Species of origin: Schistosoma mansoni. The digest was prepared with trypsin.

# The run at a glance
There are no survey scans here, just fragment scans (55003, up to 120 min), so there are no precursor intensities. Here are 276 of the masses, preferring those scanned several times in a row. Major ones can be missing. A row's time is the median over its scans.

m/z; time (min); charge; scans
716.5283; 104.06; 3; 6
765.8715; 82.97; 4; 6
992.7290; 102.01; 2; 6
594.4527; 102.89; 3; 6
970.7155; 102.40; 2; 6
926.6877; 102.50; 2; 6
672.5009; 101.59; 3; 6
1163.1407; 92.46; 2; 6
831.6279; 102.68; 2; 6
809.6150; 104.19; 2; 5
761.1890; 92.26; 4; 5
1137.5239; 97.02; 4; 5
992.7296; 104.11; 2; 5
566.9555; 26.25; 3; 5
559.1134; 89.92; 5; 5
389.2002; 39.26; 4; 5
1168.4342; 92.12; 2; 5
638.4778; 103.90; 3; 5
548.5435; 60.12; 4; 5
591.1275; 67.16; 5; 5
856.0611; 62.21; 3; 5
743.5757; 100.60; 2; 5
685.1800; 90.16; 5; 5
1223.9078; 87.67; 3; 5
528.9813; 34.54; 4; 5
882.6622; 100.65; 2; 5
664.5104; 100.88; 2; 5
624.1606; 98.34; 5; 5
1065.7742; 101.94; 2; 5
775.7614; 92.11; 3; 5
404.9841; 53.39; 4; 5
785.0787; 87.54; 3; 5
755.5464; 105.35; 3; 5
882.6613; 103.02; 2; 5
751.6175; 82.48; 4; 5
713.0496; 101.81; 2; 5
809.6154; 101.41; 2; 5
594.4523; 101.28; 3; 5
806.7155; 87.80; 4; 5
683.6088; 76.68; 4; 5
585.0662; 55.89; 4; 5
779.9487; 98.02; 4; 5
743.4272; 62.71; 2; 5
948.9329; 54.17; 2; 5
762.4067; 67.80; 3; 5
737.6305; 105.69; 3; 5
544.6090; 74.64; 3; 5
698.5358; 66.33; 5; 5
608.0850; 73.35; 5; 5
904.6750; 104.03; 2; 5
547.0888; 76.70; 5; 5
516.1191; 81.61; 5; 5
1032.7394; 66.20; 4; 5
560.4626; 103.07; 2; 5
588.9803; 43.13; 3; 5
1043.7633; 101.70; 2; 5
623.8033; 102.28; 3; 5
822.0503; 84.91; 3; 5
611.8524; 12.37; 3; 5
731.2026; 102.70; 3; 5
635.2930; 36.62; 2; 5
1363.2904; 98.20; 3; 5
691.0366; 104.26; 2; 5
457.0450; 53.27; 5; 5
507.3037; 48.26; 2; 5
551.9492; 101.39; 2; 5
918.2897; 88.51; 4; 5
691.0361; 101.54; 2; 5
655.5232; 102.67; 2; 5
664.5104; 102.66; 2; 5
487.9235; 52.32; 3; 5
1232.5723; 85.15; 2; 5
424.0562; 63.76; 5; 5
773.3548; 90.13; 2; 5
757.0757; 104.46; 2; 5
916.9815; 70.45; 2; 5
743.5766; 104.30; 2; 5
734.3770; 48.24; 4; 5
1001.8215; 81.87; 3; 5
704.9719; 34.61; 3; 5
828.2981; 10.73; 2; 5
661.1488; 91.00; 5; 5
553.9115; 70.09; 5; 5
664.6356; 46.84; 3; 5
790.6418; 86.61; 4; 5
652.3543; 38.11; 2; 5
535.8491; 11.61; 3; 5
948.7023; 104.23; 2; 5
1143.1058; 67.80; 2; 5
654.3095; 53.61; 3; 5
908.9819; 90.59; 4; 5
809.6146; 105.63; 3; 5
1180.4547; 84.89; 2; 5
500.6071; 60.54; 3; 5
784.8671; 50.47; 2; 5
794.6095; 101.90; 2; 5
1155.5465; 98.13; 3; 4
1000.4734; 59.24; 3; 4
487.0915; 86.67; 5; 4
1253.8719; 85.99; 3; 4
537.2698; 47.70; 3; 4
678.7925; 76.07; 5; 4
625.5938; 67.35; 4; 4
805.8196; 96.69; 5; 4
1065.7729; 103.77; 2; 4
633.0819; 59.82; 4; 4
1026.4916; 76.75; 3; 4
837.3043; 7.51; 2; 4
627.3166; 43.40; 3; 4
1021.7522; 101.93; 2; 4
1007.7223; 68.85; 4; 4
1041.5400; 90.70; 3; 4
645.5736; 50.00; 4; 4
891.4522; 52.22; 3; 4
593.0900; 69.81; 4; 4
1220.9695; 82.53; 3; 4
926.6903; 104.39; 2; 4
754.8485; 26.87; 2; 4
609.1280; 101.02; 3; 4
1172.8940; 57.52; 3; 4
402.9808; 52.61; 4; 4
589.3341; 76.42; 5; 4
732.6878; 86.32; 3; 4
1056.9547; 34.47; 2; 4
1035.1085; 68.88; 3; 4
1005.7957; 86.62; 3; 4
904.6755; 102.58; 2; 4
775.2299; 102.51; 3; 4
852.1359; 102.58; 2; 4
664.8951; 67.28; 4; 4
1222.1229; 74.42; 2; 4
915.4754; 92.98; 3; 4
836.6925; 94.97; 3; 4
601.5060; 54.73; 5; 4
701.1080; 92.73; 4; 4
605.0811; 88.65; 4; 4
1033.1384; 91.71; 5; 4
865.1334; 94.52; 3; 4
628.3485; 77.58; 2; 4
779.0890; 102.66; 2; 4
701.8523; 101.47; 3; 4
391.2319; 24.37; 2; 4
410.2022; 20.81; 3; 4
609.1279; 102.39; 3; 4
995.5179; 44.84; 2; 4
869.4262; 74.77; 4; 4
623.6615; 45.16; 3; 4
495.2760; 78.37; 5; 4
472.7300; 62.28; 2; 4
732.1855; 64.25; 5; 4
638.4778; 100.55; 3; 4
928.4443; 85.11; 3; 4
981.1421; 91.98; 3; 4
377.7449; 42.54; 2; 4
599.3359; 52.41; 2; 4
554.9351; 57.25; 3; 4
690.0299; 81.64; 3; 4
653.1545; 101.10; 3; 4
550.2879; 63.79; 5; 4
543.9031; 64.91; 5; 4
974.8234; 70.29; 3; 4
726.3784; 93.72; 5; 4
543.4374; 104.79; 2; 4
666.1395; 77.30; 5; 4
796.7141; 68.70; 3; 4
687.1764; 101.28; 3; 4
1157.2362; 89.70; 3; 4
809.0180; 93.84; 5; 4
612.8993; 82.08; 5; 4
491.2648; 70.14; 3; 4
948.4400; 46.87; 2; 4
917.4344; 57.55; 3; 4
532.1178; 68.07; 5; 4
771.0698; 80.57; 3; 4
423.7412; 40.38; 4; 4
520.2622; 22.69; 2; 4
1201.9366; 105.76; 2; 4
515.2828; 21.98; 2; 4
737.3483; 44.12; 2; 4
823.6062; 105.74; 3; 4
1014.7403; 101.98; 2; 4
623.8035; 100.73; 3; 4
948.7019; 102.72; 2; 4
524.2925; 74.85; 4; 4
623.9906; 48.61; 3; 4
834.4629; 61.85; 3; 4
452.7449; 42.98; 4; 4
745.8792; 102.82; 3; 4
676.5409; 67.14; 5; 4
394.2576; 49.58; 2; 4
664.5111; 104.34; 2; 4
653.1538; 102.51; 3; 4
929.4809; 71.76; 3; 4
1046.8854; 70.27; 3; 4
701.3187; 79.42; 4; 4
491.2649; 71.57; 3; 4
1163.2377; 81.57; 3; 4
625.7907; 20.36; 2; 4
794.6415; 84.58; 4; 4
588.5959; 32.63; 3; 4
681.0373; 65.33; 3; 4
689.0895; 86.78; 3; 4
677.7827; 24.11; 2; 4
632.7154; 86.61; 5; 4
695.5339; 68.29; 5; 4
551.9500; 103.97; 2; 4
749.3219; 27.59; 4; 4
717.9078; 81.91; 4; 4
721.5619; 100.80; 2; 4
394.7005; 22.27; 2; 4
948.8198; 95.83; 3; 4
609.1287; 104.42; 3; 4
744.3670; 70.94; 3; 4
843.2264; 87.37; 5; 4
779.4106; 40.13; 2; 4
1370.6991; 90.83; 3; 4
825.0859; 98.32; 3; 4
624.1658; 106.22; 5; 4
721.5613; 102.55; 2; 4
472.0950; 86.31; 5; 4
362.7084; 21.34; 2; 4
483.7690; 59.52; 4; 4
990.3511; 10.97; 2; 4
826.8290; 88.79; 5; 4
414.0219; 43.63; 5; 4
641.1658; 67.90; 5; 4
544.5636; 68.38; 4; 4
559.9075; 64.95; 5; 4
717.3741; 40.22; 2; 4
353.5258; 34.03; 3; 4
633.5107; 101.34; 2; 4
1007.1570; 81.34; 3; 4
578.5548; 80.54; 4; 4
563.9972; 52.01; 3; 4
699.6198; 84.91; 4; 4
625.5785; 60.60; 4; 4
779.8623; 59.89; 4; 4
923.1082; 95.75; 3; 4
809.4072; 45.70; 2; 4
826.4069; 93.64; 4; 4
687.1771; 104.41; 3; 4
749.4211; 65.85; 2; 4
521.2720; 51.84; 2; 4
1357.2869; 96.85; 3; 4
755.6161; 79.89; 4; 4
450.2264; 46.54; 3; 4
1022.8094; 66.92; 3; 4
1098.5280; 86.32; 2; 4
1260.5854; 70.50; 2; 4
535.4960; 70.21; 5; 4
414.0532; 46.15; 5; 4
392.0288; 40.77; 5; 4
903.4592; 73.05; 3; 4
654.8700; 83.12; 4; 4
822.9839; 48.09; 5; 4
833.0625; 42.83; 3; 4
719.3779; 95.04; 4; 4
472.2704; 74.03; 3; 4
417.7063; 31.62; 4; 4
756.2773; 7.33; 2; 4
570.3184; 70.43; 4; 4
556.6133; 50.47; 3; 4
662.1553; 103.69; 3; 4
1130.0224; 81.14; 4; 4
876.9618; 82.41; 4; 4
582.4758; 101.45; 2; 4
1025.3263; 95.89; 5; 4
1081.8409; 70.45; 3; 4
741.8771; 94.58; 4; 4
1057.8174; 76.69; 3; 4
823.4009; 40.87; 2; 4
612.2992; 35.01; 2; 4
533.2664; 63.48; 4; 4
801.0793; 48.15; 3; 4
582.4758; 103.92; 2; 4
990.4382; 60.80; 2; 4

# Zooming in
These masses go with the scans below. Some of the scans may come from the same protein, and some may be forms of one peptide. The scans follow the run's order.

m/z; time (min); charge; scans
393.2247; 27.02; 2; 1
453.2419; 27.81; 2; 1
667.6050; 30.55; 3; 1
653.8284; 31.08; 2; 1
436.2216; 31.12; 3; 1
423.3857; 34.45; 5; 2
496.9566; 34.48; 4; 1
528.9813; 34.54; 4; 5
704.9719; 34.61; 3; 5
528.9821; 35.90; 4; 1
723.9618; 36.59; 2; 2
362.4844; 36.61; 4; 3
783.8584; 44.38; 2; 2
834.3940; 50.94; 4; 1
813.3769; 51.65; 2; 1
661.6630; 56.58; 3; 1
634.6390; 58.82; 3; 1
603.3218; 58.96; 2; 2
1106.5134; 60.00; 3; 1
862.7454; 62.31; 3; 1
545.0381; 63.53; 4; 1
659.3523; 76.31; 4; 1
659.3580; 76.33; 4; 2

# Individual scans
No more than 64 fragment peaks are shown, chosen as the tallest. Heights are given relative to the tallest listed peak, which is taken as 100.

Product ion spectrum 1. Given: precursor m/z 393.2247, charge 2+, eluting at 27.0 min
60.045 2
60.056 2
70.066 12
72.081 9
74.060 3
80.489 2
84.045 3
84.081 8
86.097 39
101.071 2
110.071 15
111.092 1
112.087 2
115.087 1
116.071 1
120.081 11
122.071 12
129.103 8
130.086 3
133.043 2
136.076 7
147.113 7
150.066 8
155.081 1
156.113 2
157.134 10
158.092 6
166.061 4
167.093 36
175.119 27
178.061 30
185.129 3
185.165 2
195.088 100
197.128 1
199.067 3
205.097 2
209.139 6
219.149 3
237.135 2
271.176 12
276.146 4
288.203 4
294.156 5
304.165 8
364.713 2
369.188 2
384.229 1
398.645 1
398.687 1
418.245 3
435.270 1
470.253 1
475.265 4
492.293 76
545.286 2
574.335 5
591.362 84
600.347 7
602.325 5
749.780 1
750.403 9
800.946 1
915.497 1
Identified fragments: {"b2": 195.088, "y5": 591.362, "y4": 492.293, "immonium L/I": 86.097, "a2": 167.093, "y1": 175.119, "immonium H": 110.071, "y2-NH3": 271.176, "immonium F": 120.081, "immonium V": 72.081, "internal VGF": 304.165, "internal HV-CO": 209.139, "y1-NH3": 158.092, "b3": 294.156, "y5-NH3": 574.335, "y4-NH3": 475.265, "y2": 288.203, "b3-H2O": 276.146, "y3-NH3": 418.245, "immonium R-NH3": 112.087, "internal HV": 237.135, "y6²⁺": 364.713, "internal GF": 205.097, "y3": 435.270}
Match: GHVGFIR
Certainty: 99%

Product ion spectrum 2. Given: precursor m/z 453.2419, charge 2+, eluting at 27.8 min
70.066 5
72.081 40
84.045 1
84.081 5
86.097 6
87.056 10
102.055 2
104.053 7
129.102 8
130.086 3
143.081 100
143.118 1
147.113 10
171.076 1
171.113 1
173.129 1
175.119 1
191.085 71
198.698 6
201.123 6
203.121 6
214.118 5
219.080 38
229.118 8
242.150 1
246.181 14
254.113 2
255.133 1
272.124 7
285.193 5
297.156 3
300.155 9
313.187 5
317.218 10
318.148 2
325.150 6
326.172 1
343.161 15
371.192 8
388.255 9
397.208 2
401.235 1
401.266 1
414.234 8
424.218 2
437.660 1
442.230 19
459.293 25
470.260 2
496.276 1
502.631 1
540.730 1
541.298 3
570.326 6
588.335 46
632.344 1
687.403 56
Identified fragments: {"internal AA": 143.081, "a2": 191.085, "y7": 687.403, "y6": 588.335, "immonium V": 72.081, "b2": 219.080, "y5": 459.293, "internal EAAA": 343.161, "y2": 246.181, "y3": 317.218, "y1": 147.113, "y4": 388.255, "internal VEA": 300.155, "y1-H2O": 129.102, "internal VE": 229.118, "internal VEAA": 371.192, "internal EAA": 272.124, "immonium M": 104.053, "internal VE-CO": 201.123, "y6-H2O": 570.326, "internal AAA": 214.118, "immonium K-NH3": 84.081, "internal AAAV": 313.187, "y1-NH3": 130.086, "internal EAA-H2O": 254.113, "b3": 318.148, "immonium E": 102.055, "internal AAV": 242.150, "internal AV-CO": 143.118, "internal AV": 171.113, "immonium E-H2O": 84.045}
Match: SMVEAAAVK
Certainty: 99%

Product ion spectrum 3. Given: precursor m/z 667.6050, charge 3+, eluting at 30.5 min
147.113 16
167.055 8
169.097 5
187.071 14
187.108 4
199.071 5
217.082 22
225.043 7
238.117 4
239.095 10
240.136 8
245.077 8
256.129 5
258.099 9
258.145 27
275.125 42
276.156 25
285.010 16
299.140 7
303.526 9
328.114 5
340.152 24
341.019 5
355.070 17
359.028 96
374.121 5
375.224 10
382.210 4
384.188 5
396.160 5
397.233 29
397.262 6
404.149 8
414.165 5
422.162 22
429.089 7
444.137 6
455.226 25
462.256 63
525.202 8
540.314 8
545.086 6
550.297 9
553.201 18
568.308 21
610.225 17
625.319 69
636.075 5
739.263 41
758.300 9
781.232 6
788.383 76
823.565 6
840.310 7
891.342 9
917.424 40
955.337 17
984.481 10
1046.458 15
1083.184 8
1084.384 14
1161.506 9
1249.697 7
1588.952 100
Identified fragments: {"y6": 788.383, "y5": 625.319, "y4": 462.256, "b2": 275.125, "b6": 739.263, "y7": 917.424, "y2-H2O": 258.145, "y2": 276.156, "b3": 422.162, "internal TD": 217.082, "b4": 553.201, "b8": 955.337, "b5": 610.225, "y1": 147.113, "y8": 1046.458, "b9": 1084.384, "internal GE": 187.071, "y3": 375.224, "b8-CH4SO": 891.342, "a4": 525.202, "internal DE": 245.077, "b3-H2O": 404.149, "b7": 840.310, "internal DEE": 374.121, "internal YYS": 414.165, "internal SV-H2O": 169.097, "internal TD-H2O": 199.071, "internal SV": 187.108}
Match: HHM(ox)MGETDEEYYSVEK
Certainty: 98%

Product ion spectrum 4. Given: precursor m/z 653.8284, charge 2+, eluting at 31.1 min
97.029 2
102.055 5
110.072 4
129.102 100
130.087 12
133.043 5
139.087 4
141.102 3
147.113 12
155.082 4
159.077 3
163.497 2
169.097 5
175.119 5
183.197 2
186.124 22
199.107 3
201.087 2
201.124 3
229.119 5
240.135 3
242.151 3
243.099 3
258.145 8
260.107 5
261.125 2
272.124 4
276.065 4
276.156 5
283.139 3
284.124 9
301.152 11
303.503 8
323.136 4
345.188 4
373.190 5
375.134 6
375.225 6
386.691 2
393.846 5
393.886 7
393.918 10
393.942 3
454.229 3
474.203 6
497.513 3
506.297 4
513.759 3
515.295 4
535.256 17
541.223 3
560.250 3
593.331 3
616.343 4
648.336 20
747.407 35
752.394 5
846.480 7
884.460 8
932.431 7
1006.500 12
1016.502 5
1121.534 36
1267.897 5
Identified fragments: {"y1-H2O": 129.102, "y9": 1121.534, "y6": 747.407, "b2": 186.124, "y5": 648.336, "y4": 535.256, "y8": 1006.500, "y1-NH3": 130.087, "y1": 147.113, "b3": 301.152, "b3-NH3": 284.124, "y2-H2O": 258.145, "y7": 846.480, "b8": 932.431, "internal DC(cam)VV": 474.203, "internal DC(cam)V": 375.134, "y3": 375.225, "immonium C(cam)": 133.043, "b2-NH3": 169.097, "internal VE": 229.119, "y2": 276.156, "immonium E": 102.055, "internal C(cam)V": 260.107, "internal VLC(cam)": 373.190, "internal DC(cam)": 276.065, "internal VE-CO": 201.124, "b3-H2O": 283.139, "b5": 560.250}
Match: GKDC(cam)VVLC(cam)VEK
Certainty: 99%

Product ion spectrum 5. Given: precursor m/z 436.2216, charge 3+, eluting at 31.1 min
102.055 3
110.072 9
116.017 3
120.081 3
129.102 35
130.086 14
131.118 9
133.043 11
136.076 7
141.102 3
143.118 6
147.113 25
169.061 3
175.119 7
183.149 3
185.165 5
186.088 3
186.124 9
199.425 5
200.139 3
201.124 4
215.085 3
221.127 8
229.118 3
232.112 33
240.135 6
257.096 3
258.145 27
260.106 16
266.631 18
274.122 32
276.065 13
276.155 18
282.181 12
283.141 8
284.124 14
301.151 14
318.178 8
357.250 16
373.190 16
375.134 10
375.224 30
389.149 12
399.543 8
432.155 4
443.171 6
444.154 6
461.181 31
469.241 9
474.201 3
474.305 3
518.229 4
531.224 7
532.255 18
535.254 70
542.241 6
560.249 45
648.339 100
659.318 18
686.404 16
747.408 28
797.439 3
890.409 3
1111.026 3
Same neutral mass as scan 4, in a different charge state and at about the same time. The peaks in common include scan 4's b3, b5, y1, y2, y3, y4, y5 and y6.
Identified fragments: {"y5": 648.339, "y4": 535.254, "b5": 560.249, "y1-H2O": 129.102, "internal C(cam)V-CO": 232.112, "internal LC(cam)": 274.122, "b4": 461.181, "y3": 375.224, "y6": 747.408, "y2-H2O": 258.145, "y1": 147.113, "a5": 532.255, "y2": 276.155, "b6": 659.318, "internal C(cam)V": 260.106, "internal VLC(cam)": 373.190, "b3-NH3": 284.124, "b3": 301.151, "y1-NH3": 130.086, "internal DC(cam)": 276.065, "internal C(cam)VE": 389.149, "immonium C(cam)": 133.043, "internal DC(cam)V": 375.134, "b2": 186.124, "b3-H2O": 283.141, "b4-NH3": 444.154, "b4-H2O": 443.171, "b5-H2O": 542.241, "internal VE-CO": 201.124, "y4-NH3": 518.229, "internal DC(cam)VV": 474.201, "internal VE": 229.118, "immonium E": 102.055}
Match: GKDC(cam)VVLC(cam)VEK
Certainty: 99%

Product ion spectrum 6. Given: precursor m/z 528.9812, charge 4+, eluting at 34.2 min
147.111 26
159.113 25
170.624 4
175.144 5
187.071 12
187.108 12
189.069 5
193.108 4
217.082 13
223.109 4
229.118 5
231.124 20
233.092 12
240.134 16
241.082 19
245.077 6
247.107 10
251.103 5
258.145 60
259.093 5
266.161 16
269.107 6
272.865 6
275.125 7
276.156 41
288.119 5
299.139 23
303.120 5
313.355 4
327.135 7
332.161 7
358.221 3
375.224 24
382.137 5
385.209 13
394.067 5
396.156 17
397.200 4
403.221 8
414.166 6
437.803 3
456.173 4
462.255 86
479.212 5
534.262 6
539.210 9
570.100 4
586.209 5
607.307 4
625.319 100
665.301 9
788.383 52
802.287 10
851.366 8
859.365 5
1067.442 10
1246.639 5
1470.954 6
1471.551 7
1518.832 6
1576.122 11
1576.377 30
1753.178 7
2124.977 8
Compared with scan 3, the neutral mass is about 112.10 Da heavier. Shared peaks include scan 3's y1, y2, y3, y4, y5 and y6. Shifted by that mass: scan 3's b3 to 534.262 (b4 here), b4 to 665.301 (b5 here), b6 to 851.366 (b7 here), b8 to 1067.442 (b9 here).
Identified fragments: {"y5": 625.319, "y4": 462.255, "y2-H2O": 258.145, "y6": 788.383, "y2": 276.156, "y1": 147.111, "internal SV-CO": 159.113, "y3": 375.224, "internal YY-CO": 299.139, "internal EE-H2O": 241.082, "internal YYS-H2O": 396.156, "b2": 266.161, "internal TD": 217.082, "b3-H2O": 385.209, "internal SV": 187.108, "internal YS-H2O": 233.092, "internal GE": 187.071, "b9": 1067.442, "b5": 665.301, "b7": 851.366, "b3": 403.221, "internal HH": 275.125, "internal YY": 327.135, "b12-NH3": 1471.551, "internal HM": 269.107, "b4": 534.262, "internal DE": 245.077, "internal YYS": 414.166, "internal YSVE": 479.212, "internal YS": 251.103, "internal EE": 259.093, "internal VE": 229.118, "internal MG": 189.069, "internal GET": 288.119, "y5-H2O": 607.307, "internal YS-CO": 223.109, "b3-H2O²⁺": 193.108}
Match: KHHMMGETDEEYYSVEK
Certainty: 99%

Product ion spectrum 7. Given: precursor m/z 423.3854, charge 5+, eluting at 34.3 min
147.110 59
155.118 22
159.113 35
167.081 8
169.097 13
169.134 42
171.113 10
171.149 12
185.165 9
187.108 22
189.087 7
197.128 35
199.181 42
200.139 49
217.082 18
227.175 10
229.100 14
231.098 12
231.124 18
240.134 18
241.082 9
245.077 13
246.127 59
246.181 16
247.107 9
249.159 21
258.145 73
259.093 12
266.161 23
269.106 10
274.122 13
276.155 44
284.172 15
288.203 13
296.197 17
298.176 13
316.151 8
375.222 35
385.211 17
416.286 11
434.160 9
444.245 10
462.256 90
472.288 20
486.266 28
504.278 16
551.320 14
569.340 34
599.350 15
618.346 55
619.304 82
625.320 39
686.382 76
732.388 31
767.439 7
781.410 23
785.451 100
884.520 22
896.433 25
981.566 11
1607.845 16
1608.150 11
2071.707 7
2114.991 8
Same neutral mass as scan 6, in a different charge state and at about the same time. The peaks in common include that scan's b2, y1, y2, y3, y4 and y5.
Identified fragments: {"y4": 462.256, "y2-H2O": 258.145, "y1": 147.110, "y2": 276.155, "y5": 625.320, "y3": 375.222, "b2": 266.161, "b3-H2O": 385.211, "y4-H2O": 444.245, "internal SVE": 316.151}
Match: KHHMMGETDEEYYSVEK
Certainty: 90%

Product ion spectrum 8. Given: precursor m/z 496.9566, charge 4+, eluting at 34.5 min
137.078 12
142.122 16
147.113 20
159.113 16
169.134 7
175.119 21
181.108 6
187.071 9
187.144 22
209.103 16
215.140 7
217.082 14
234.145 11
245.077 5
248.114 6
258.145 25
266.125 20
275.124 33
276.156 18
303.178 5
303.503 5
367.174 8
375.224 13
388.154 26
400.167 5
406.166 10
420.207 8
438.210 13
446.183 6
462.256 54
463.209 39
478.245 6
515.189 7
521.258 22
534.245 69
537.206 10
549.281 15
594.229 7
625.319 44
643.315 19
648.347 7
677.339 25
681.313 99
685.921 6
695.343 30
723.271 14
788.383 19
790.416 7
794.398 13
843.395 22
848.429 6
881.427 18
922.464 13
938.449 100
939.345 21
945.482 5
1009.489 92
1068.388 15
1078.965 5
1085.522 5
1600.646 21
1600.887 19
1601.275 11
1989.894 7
Relative to scan 3, this peptide measures about 16.00 Da lighter. Shared peaks include that scan's b2, y1, y2, y3, y4, y5 and y6. Shifted by that mass: scan 3's b3 to 406.166, b4 to 537.206, b5 to 594.229, b6 to 723.271, b8 to 939.345.
Identified fragments: {"y4": 462.256, "y5": 625.319, "b2": 275.124, "b3-H2O": 388.154, "y2-H2O": 258.145, "b8": 939.345, "y1": 147.113, "y6": 788.383, "y2": 276.156, "b9": 1068.388, "b6": 723.271, "y3": 375.224, "b3": 406.166, "b4": 537.206, "b5": 594.229}
Match: HHMMGETDEEYYSVEK
Certainty: 99%

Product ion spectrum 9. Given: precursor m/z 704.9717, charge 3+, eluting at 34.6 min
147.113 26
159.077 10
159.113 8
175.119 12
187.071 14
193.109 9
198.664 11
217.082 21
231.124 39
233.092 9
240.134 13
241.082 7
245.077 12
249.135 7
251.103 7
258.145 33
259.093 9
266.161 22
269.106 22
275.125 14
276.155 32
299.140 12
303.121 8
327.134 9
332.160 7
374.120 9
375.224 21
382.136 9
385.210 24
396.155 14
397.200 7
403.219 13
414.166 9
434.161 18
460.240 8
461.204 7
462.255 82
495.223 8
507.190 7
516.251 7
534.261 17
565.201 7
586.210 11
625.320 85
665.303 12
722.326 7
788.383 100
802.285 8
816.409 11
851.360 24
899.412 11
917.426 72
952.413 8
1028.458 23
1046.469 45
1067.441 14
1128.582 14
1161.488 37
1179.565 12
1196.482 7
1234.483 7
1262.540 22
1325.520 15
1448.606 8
Same neutral mass as scan 6, in a different charge state and at about the same time. Recurring here: scan 6's b7, b9, y1, y2, y3, y4, y5 and y6.
Identified fragments: {"y6": 788.383, "y5": 625.320, "y4": 462.255, "y7": 917.426, "y8": 1046.469, "y9": 1161.488, "y2-H2O": 258.145, "y2": 276.155, "y1": 147.113, "b7": 851.360, "b3-H2O": 385.210, "y8-H2O": 1028.458, "y10": 1262.540, "b2": 266.161, "internal HM": 269.106, "y3": 375.224, "internal TD": 217.082, "b4": 534.261, "b11": 1325.520, "internal YYS-H2O": 396.155, "internal GE": 187.071, "internal HH": 275.125, "b9": 1067.441, "b3": 403.219, "internal DE": 245.077, "internal YY-CO": 299.140, "b5": 665.303, "y7-H2O": 899.412, "internal GE-CO": 159.077, "b3-H2O²⁺": 193.109, "internal YS-H2O": 233.092, "internal EE": 259.093, "internal DEE": 374.120, "internal YYS": 414.166, "internal YY": 327.134, "y12": 1448.606, "b8": 952.413, "b10": 1196.482, "internal YS": 251.103, "b4-H2O": 516.251, "internal EE-H2O": 241.082, "b6": 722.326, "b2-NH3": 249.135}
Match: KHHMMGETDEEYYSVEK
Certainty: 99%

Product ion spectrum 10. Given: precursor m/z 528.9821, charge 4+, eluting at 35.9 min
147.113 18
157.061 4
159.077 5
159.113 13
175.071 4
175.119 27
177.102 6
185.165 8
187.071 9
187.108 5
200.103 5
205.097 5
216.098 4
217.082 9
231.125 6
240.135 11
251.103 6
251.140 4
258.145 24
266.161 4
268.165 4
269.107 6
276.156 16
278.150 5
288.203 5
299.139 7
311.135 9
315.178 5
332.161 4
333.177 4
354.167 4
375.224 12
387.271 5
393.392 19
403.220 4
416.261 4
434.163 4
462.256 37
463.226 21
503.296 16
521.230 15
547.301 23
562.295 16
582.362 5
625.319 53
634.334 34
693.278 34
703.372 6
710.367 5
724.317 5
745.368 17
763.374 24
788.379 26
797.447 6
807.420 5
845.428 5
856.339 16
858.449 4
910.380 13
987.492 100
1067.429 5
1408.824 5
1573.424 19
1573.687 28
Same precursor as scan 6, but 2 min later. Shared peaks include that scan's b2, b3, y1, y2, y3, y4, y5 and y6.
Identified fragments: {"y5": 625.319, "y4": 462.256, "y6": 788.379, "y2-H2O": 258.145, "y1": 147.113, "y2": 276.156, "b15-H2O²⁺": 910.380, "y3": 375.224, "b2": 266.161, "b3": 403.220}
Match: KHHMMGETDEEYYSVEK
Certainty: 99%

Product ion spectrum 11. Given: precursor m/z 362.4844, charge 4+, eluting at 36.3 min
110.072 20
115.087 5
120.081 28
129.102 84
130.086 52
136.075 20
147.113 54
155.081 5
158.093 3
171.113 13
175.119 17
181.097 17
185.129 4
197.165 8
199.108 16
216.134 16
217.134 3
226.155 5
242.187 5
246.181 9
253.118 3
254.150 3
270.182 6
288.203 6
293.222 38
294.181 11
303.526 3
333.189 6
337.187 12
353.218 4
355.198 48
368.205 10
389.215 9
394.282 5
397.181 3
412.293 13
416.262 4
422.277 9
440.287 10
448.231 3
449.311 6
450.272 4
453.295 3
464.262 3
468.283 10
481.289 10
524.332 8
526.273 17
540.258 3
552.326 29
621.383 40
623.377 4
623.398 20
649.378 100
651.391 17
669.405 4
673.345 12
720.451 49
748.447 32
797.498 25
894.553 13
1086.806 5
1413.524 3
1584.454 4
Identified fragments: {"y1-H2O": 129.102, "y1": 147.113, "y1-NH3": 130.086, "y8": 797.498, "y9": 894.553, "a4": 412.293, "b4": 440.287, "y2": 246.181, "b4-H2O": 422.277, "b2": 242.187}
Match: IKPTIPGGRLPAVK
Certainty: 90%

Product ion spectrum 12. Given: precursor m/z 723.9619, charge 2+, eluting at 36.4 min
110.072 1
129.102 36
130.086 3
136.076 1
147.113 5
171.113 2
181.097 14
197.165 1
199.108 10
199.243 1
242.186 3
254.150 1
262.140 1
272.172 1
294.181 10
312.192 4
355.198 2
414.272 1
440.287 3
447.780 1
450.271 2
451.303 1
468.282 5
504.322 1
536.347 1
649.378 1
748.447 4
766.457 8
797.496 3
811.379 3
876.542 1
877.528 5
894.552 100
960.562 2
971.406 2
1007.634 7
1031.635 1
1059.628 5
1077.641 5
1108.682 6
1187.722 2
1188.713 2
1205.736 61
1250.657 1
Same neutral mass as scan 11, at another charge and at about the same time. Recurring here: that scan's b2, b4, y1, y8 and y9.
Identified fragments: {"y9": 894.552, "y12": 1205.736, "y1-H2O": 129.102, "internal PT-H2O": 181.097, "internal PT": 199.108, "internal PTI-H2O": 294.181, "y10": 1007.634, "y11": 1108.682, "y1": 147.113, "y9-NH3": 877.528, "internal PTI": 312.192, "y1-NH3": 130.086, "y8": 797.496, "b4": 440.287, "b2": 242.186, "internal AV": 171.113, "y12-NH3": 1188.713, "y12-H2O": 1187.722, "y9²⁺": 447.780, "y4": 414.272, "b5-NH3": 536.347, "y10²⁺": 504.322}
Match: IKPTIPGGRLPAVK
Certainty: 99%

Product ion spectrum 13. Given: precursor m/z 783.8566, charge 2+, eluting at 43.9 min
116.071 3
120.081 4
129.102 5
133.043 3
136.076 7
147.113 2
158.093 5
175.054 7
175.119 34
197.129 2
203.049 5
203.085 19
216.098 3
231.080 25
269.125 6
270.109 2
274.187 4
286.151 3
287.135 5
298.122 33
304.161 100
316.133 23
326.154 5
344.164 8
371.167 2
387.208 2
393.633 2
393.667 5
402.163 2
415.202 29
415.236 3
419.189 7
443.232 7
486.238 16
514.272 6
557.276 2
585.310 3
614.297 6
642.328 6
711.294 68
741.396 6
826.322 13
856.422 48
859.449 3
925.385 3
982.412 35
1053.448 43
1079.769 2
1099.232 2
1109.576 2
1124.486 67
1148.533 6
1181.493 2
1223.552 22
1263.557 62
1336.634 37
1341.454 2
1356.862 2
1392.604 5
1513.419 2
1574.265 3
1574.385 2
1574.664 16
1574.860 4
Identified fragments: {"y2": 304.161, "y5": 711.294, "y10": 1124.486, "b12": 1263.557, "b9": 856.422, "y9": 1053.448, "y12": 1336.634, "y8": 982.412, "y1": 175.119, "b2": 231.080, "y11": 1223.552, "a2": 203.085, "y6": 826.322, "b3": 344.164, "immonium Y": 136.076, "b4": 443.232, "y3": 419.189, "b5": 514.272, "b8": 741.396, "b7": 642.328, "b11": 1148.533, "b13": 1392.604, "b3-H2O": 326.154, "y2-NH3": 287.135, "y1-NH3": 158.093, "y7": 925.385, "a4": 415.236, "b6": 585.310, "y2-H2O": 286.151, "y3-NH3": 402.163, "internal T(-h2o)L": 197.129}
Match: M(ox)T(-h2o)LVAAGVDYEDER
Certainty: 90%

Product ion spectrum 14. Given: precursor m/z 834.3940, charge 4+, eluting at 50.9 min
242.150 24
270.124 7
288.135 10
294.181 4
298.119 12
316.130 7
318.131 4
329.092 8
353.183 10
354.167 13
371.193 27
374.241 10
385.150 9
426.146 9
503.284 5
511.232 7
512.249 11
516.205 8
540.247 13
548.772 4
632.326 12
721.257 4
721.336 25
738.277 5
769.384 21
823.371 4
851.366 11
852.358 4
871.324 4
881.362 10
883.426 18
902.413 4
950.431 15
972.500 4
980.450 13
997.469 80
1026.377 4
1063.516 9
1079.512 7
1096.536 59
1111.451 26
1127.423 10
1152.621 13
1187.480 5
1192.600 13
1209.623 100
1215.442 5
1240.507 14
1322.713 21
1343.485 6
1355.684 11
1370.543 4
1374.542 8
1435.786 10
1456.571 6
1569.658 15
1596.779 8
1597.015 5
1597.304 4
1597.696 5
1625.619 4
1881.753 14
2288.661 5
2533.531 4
Identified fragments: {"y10": 1209.623, "y8": 997.469, "y9": 1096.536, "b3": 371.193, "b2": 242.150, "y11": 1322.713, "y6": 769.384, "y7": 883.426, "b16-H2O": 1881.753, "b4-NH3": 540.247, "y10-NH3": 1192.600, "y8-NH3": 980.450, "b3-NH3": 354.167, "internal EW-H2O": 298.119, "y5": 632.326, "y12": 1435.786, "y3": 374.241, "b3-H2O": 353.183, "internal EW-CO": 288.135, "b12-NH3": 1374.542, "internal EW": 316.130, "y9-NH3": 1079.512, "b10-H2O": 1187.480, "y4": 503.284, "y9²⁺": 548.772, "y16²⁺": 972.500, "internal SET": 318.131}
Match: QLEWSETTDDADHDQQLILVNNHEENIK
Certainty: 90%

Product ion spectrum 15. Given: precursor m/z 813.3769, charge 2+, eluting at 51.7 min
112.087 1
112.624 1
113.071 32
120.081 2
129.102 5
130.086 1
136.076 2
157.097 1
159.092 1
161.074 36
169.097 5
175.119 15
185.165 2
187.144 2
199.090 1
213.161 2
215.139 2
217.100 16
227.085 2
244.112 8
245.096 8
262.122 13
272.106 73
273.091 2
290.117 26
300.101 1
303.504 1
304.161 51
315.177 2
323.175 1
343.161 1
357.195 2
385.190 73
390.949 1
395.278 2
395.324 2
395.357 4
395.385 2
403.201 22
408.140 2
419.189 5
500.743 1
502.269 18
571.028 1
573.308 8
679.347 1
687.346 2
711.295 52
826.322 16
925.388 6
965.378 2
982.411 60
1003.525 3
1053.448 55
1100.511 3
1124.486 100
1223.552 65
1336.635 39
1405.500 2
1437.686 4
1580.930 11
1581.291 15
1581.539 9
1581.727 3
Compared with scan 13, the neutral mass is about 59.04 Da heavier. Recurring here: that scan's y5, y6, y7, y8, y9, y10, y11 and y12. Moved by the same mass: that scan's b2 to 290.117, b3 to 403.201, b4 to 502.269, b5 to 573.308.
Identified fragments: {"y10": 1124.486, "b2-H2O": 272.106, "b3-H2O": 385.190, "y11": 1223.552, "y8": 982.411, "y9": 1053.448, "y5": 711.295, "y2": 304.161, "y12": 1336.635, "a1": 161.074, "b2": 290.117, "b3": 403.201, "b4": 502.269, "y6": 826.322, "y1": 175.119, "a2": 262.122, "b5": 573.308, "y7": 925.388, "y3": 419.189, "internal GV-CO": 129.102, "y13": 1437.686, "internal LV-CO": 185.165, "internal TL": 215.139, "internal TL-CO": 187.144, "y8-NH3": 965.378, "internal LV": 213.161, "internal DYE": 408.140, "immonium Y": 136.076, "immonium R-NH3": 112.087, "internal AGVD": 343.161, "internal GV": 157.097}
Match: (cam)-MTLVAAGVDYEDER
Certainty: 85%

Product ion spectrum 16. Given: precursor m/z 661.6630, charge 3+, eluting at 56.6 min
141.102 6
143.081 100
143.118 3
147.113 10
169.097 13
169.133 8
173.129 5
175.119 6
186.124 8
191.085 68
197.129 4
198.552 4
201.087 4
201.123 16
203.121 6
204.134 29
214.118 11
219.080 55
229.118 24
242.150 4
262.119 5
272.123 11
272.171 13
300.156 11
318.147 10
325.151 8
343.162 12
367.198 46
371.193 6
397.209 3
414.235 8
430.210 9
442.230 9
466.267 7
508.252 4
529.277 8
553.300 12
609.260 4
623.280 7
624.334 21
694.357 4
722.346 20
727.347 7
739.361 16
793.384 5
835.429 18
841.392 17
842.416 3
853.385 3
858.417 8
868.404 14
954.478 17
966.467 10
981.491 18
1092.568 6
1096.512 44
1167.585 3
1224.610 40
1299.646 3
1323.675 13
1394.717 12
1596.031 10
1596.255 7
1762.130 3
Against scan 2, the neutral mass is about 1077.50 Da heavier. The peaks in common include scan 2's b2, b3 and y1. Shifted by that mass: scan 2's y2 to 1323.675 (y12 here), y3 to 1394.717 (y13 here).
Identified fragments: {"internal AA": 143.081, "a2": 191.085, "b2": 219.080, "y3": 367.198, "y10": 1096.512, "y11": 1224.610, "y2": 204.134, "internal VE": 229.118, "y6": 624.334, "y9": 981.491, "internal VE-CO": 201.123, "y7": 739.361, "y8": 868.404, "y12": 1323.675, "internal EAAA": 343.162, "y13": 1394.717, "y5": 553.300, "internal VEA": 300.156, "internal AAA": 214.118, "internal EAA": 272.123, "y1": 147.113, "b3": 318.147, "internal AVKD": 414.235, "y2-H2O": 186.124, "y4": 466.267, "internal VEAA": 371.193, "internal EA": 201.087}
Match: SMVEAAAVKDLEDASVYGK
Certainty: 99%
Probable second peptide in the scan: LAGHEDVIMPVPAFNVINGGSHAGNK (4+), giving b3 242.150, b5 508.252, b6 623.280, b7 722.346, y8 727.347, b8 835.429, y9 841.392, y10 954.478, b9 966.467, y12 1167.585

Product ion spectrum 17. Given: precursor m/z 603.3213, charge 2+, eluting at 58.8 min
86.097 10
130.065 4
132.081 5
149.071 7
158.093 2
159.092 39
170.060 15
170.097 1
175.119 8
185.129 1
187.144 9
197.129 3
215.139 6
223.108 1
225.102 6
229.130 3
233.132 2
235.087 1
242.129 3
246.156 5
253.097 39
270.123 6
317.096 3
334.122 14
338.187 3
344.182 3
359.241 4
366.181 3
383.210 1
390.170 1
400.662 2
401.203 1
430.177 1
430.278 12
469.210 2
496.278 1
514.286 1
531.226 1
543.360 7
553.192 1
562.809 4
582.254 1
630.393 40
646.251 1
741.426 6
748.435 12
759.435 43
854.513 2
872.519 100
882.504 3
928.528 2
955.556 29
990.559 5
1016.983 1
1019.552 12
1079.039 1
Identified fragments: {"y8": 872.519, "y7": 759.435, "y6": 630.393, "immonium W": 159.092, "y9-CH4SO": 955.556, "b2": 334.122, "y4": 430.278, "y9": 1019.552, "immonium L/I": 86.097, "y1": 175.119, "y5": 543.360, "b2-CH4SO": 270.123, "y7-H2O": 741.426, "y2": 246.156, "y3": 359.241, "y2-NH3": 229.130, "y1-NH3": 158.093, "y8-H2O": 854.513, "internal ESLA": 401.203, "internal M(ox)LE": 390.170, "internal LA": 185.129, "b3-CH4SO": 383.210}
Match: WM(ox)LESLAIAR
Certainty: 99%

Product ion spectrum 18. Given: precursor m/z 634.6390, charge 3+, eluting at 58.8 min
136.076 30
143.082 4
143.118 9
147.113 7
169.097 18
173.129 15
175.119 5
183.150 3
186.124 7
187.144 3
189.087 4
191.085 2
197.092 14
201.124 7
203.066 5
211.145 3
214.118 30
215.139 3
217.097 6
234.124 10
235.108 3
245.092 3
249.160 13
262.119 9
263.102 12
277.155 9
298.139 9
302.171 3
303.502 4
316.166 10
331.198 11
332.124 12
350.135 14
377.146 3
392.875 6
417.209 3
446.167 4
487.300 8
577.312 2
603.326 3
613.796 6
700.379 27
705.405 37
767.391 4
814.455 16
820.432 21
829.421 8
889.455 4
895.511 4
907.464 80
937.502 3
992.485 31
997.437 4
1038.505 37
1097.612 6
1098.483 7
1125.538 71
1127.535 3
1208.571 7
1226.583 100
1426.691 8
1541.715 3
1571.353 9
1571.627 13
Identified fragments: {"y11": 1226.583, "y8": 907.464, "y10": 1125.538, "y6": 705.405, "y9": 1038.505, "b2": 214.118, "y7": 820.432, "internal SI-CO": 173.129, "b2-NH3": 197.092, "internal FDS": 350.135, "internal FD": 263.102, "internal FDS-H2O": 332.124, "y3": 331.198, "internal NF-CO": 234.124, "internal NF": 262.119, "y13": 1426.691, "y4": 487.300, "internal SI": 201.124, "y1": 147.113, "a2": 186.124, "y11-H2O": 1208.571, "y11²⁺": 613.796, "internal DS": 203.066, "y8-H2O": 889.455, "internal TS": 189.087, "internal IT": 215.139, "y14": 1541.715, "internal FD-CO": 235.108, "internal SIT": 302.171, "internal IT-CO": 187.144, "internal NFD": 377.146}
Match: VNFDSITSMSDAFRPSK
Certainty: 99%
Probable second peptide in the scan: LYYEPWELR (2+), giving y1 175.119, b2 277.155, y4 603.326, y5 700.379, y6 829.421, y7 992.485

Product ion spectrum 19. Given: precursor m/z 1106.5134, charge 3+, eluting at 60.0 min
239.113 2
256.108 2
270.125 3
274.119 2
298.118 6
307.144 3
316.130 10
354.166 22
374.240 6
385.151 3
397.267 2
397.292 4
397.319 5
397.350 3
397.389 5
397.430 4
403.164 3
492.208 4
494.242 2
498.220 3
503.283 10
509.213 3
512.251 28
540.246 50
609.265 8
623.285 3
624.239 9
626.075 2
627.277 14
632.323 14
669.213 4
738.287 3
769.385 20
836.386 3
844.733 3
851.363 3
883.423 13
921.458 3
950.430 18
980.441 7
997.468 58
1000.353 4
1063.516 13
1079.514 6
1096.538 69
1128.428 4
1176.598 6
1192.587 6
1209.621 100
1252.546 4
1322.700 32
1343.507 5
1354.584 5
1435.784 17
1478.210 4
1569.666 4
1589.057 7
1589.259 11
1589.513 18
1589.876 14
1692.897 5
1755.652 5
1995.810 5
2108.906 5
Compared with scan 14, the neutral mass is about 17.03 Da lighter. The peaks in common include scan 14's y5, y6, y7, y8, y9, y10, y11 and y12. Moved by the same mass: that scan's b3 to 354.166.
Identified fragments: {"y10": 1209.621, "y9": 1096.538, "y8": 997.468, "b4": 540.246, "y11": 1322.700, "a4": 512.251, "b3": 354.166, "y6": 769.385, "y12": 1435.784, "b5": 627.277, "y5": 632.323, "y7": 883.423, "internal EW": 316.130, "y4": 503.283, "b5-H2O": 609.265, "y8-NH3": 980.441, "internal EW-H2O": 298.118, "y3": 374.240, "y10-NH3": 1192.587, "y9-NH3": 1079.514, "b18": 2108.906, "b17": 1995.810, "internal EWS": 403.164, "internal HDQQ": 509.213, "internal EWS-H2O": 385.151, "internal WS": 274.119, "internal WS-H2O": 256.108}
Match: (pyro)-QLEWSETTDDADHDQQLILVNNHEENIK
Certainty: 90%

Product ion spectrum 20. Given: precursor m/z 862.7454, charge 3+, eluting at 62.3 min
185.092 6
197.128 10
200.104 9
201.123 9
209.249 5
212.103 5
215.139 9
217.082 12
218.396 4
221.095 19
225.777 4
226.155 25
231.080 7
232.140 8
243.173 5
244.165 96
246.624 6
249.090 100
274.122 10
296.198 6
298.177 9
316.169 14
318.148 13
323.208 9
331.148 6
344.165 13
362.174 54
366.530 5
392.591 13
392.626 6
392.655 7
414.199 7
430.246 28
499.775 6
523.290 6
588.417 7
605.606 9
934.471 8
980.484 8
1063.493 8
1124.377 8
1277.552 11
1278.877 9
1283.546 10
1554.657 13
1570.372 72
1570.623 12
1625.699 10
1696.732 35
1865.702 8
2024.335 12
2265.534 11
Identified fragments: {"b2": 249.090, "y2": 244.165, "b3": 362.174, "y3": 430.246, "y2-H2O": 226.155, "a2": 221.095, "b3-H2O": 344.165, "internal TL-H2O": 197.128, "internal IS": 201.123, "internal TL": 215.139, "b3-CH4SO": 298.177, "internal AAG": 200.104, "y18²⁺": 1063.493, "b2-H2O": 231.080, "b2-CH4SO": 185.092}
Match: M(ox)TLVAAGVDYEDERISFQDWPK
Certainty: 60%

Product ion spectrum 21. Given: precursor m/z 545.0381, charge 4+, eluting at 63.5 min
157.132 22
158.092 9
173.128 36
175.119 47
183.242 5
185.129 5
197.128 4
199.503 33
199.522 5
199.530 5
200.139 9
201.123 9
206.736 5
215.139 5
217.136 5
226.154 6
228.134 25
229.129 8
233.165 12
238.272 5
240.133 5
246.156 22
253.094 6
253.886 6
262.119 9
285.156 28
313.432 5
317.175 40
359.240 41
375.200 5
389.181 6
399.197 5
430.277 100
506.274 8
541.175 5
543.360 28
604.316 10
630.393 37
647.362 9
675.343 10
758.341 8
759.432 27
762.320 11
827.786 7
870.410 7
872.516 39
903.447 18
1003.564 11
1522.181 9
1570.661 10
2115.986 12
Compared with scan 17, this peptide measures about 971.50 Da heavier. The peaks in common include scan 17's y1, y2, y3, y4, y5, y6, y7 and y8.
Identified fragments: {"y4": 430.277, "y1": 175.119, "y3": 359.240, "y8": 872.516, "y6": 630.393, "a2": 173.128, "y5": 543.360, "y7": 759.432, "y2": 246.156, "internal LA-CO": 157.132, "y9": 1003.564, "b2": 201.123, "y1-NH3": 158.092, "y2-NH3": 229.129, "internal LA": 185.129}
Match: VTDNHGHVKWMLESLAIAR
Certainty: 99%

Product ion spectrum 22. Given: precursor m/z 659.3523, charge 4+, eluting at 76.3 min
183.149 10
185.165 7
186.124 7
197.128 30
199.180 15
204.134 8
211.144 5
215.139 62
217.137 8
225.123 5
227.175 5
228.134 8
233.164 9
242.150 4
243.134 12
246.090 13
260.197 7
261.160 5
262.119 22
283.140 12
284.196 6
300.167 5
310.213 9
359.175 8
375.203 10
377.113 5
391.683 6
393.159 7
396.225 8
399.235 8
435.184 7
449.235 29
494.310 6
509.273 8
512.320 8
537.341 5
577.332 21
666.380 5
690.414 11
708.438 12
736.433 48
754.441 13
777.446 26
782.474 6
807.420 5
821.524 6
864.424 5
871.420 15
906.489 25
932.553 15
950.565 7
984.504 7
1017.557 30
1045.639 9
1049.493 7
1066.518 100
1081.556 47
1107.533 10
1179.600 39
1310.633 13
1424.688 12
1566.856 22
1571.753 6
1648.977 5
Identified fragments: {"y10": 1066.518, "a2": 215.139, "b7-H2O": 736.433, "y11": 1179.600, "internal VP": 197.128, "y5": 449.235, "y8": 777.446, "y9": 906.489, "internal FN": 262.119, "y6": 577.332, "internal IL-CO": 199.180, "b9-H2O": 932.553, "internal NM": 246.090, "b7": 754.441, "y12": 1310.633, "b2": 243.134, "y13": 1424.688, "y7": 690.414, "internal LFN": 375.203, "internal PVL": 310.213, "internal LF-CO": 233.164, "b10-H2O": 1045.639, "b5-H2O": 509.273, "internal LN": 228.134, "internal NGKV": 399.235, "internal NMI": 359.175, "y2": 204.134, "y10-NH3": 1049.493, "internal FNM": 393.159, "b9": 950.565, "y2-H2O": 186.124, "y14": 1571.753, "internal LF": 261.160, "y5²⁺": 225.123, "internal IL": 227.175, "internal C(cam)ES": 377.113, "internal NGK": 300.167}
Match: EILNGKVPVLFNMIC(cam)ESLKGSTGK
Certainty: 90%

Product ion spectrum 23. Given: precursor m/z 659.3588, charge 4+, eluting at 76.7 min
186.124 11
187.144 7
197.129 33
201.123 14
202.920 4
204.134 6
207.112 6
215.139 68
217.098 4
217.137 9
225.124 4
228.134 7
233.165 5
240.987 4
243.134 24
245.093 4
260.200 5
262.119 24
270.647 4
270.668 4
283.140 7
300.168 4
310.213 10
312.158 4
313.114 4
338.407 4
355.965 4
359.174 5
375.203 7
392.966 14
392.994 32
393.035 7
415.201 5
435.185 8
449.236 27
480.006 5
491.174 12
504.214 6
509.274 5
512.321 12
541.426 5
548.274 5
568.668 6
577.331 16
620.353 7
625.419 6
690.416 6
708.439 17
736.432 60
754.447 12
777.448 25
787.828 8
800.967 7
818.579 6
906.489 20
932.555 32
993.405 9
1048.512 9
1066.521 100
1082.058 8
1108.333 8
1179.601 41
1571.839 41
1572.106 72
The same precursor as scan 22 and at about the same time. Recurring here: scan 22's y5, y5²⁺, y6, y7, y8, y9, y10 and y11.
Identified fragments: {"y10": 1066.521, "a2": 215.139, "b7-H2O": 736.432, "y11": 1179.601, "internal VP": 197.129, "b9-H2O": 932.555, "y5": 449.236, "y8": 777.448, "internal FN": 262.119, "b2": 243.134, "y9": 906.489, "y6": 577.331, "internal SL": 201.123, "b7": 754.447, "y2-H2O": 186.124, "internal PVL": 310.213, "y10-H2O": 1048.512, "internal LFN": 375.203, "internal LN": 228.134, "y7": 690.416, "y2": 204.134, "internal NMI": 359.174, "b5-H2O": 509.274, "y5²⁺": 225.124, "internal NGK": 300.168}
Match: EILNGKVPVLFNMIC(cam)ESLKGSTGK
Certainty: 90%

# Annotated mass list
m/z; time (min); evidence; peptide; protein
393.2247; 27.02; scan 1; GHVGFIR; 40S ribosomal protein S26 (G4VPM7)
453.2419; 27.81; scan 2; SMVEAAAVK; 40S ribosomal protein S26 (G4VPM7)
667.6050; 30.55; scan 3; HHM(ox)MGETDEEYYSVEK; GST28
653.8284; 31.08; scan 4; GKDC(cam)VVLC(cam)VEK; Proteasome subunit alpha type (G4LZ69)
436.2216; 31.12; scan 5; GKDC(cam)VVLC(cam)VEK; Proteasome subunit alpha type (G4LZ69)
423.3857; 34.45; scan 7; KHHMMGETDEEYYSVEK; GST28
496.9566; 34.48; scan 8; HHMMGETDEEYYSVEK; GST28
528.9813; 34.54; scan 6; KHHMMGETDEEYYSVEK; GST28
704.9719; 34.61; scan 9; KHHMMGETDEEYYSVEK; GST28
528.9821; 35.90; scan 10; KHHMMGETDEEYYSVEK; GST28
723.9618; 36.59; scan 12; IKPTIPGGRLPAVK; GST28
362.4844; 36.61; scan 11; IKPTIPGGRLPAVK; GST28
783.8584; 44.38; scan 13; M(ox)T(-h2o)LVAAGVDYEDER; GST28
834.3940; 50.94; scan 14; QLEWSETTDDADHDQQLILVNNHEENIK; Eukaryotic translation initiation factor 3 subunit K (G4LUZ0)
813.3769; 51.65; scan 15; (cam)-MTLVAAGVDYEDER; GST28
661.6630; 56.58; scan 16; SMVEAAAVKDLEDASVYGK; 40S ribosomal protein S26 (G4VPM7)
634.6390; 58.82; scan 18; VNFDSITSMSDAFRPSK; Eukaryotic translation initiation factor 3 subunit K (G4LUZ0)
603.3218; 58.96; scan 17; WM(ox)LESLAIAR; GST28
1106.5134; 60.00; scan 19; (pyro)-QLEWSETTDDADHDQQLILVNNHEENIK; Eukaryotic translation initiation factor 3 subunit K (G4LUZ0)
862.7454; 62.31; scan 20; M(ox)TLVAAGVDYEDERISFQDWPK (uncertain); GST28, if the peptide is right
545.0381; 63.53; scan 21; VTDNHGHVKWMLESLAIAR; a variant or close relative of GST28
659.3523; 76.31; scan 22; EILNGKVPVLFNMIC(cam)ESLKGSTGK; a variant or close relative of GST28
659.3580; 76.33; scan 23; EILNGKVPVLFNMIC(cam)ESLKGSTGK; a variant or close relative of GST28

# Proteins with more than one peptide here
- Scans 1, 2 and 16: 3 peptides of 40S ribosomal protein S26 (G4VPM7). These scans cover residues 16-22 and 43-61 of its 114 residues.
- Scans 3, 6, 7, 8, 9, 10, 11, 12, 13, 15, 17, 21, 22 and 23: 7 peptides of Glutathione S-transferase class-mu 28 kDa isozyme (GST28, P09792) or of its close relatives. Scan 20 may belong here too.
- Scans 14, 18 and 19: 2 peptides of Eukaryotic translation initiation factor 3 subunit K (G4LUZ0). These scans cover residues 171-198 and 206-222 of its 242 residues.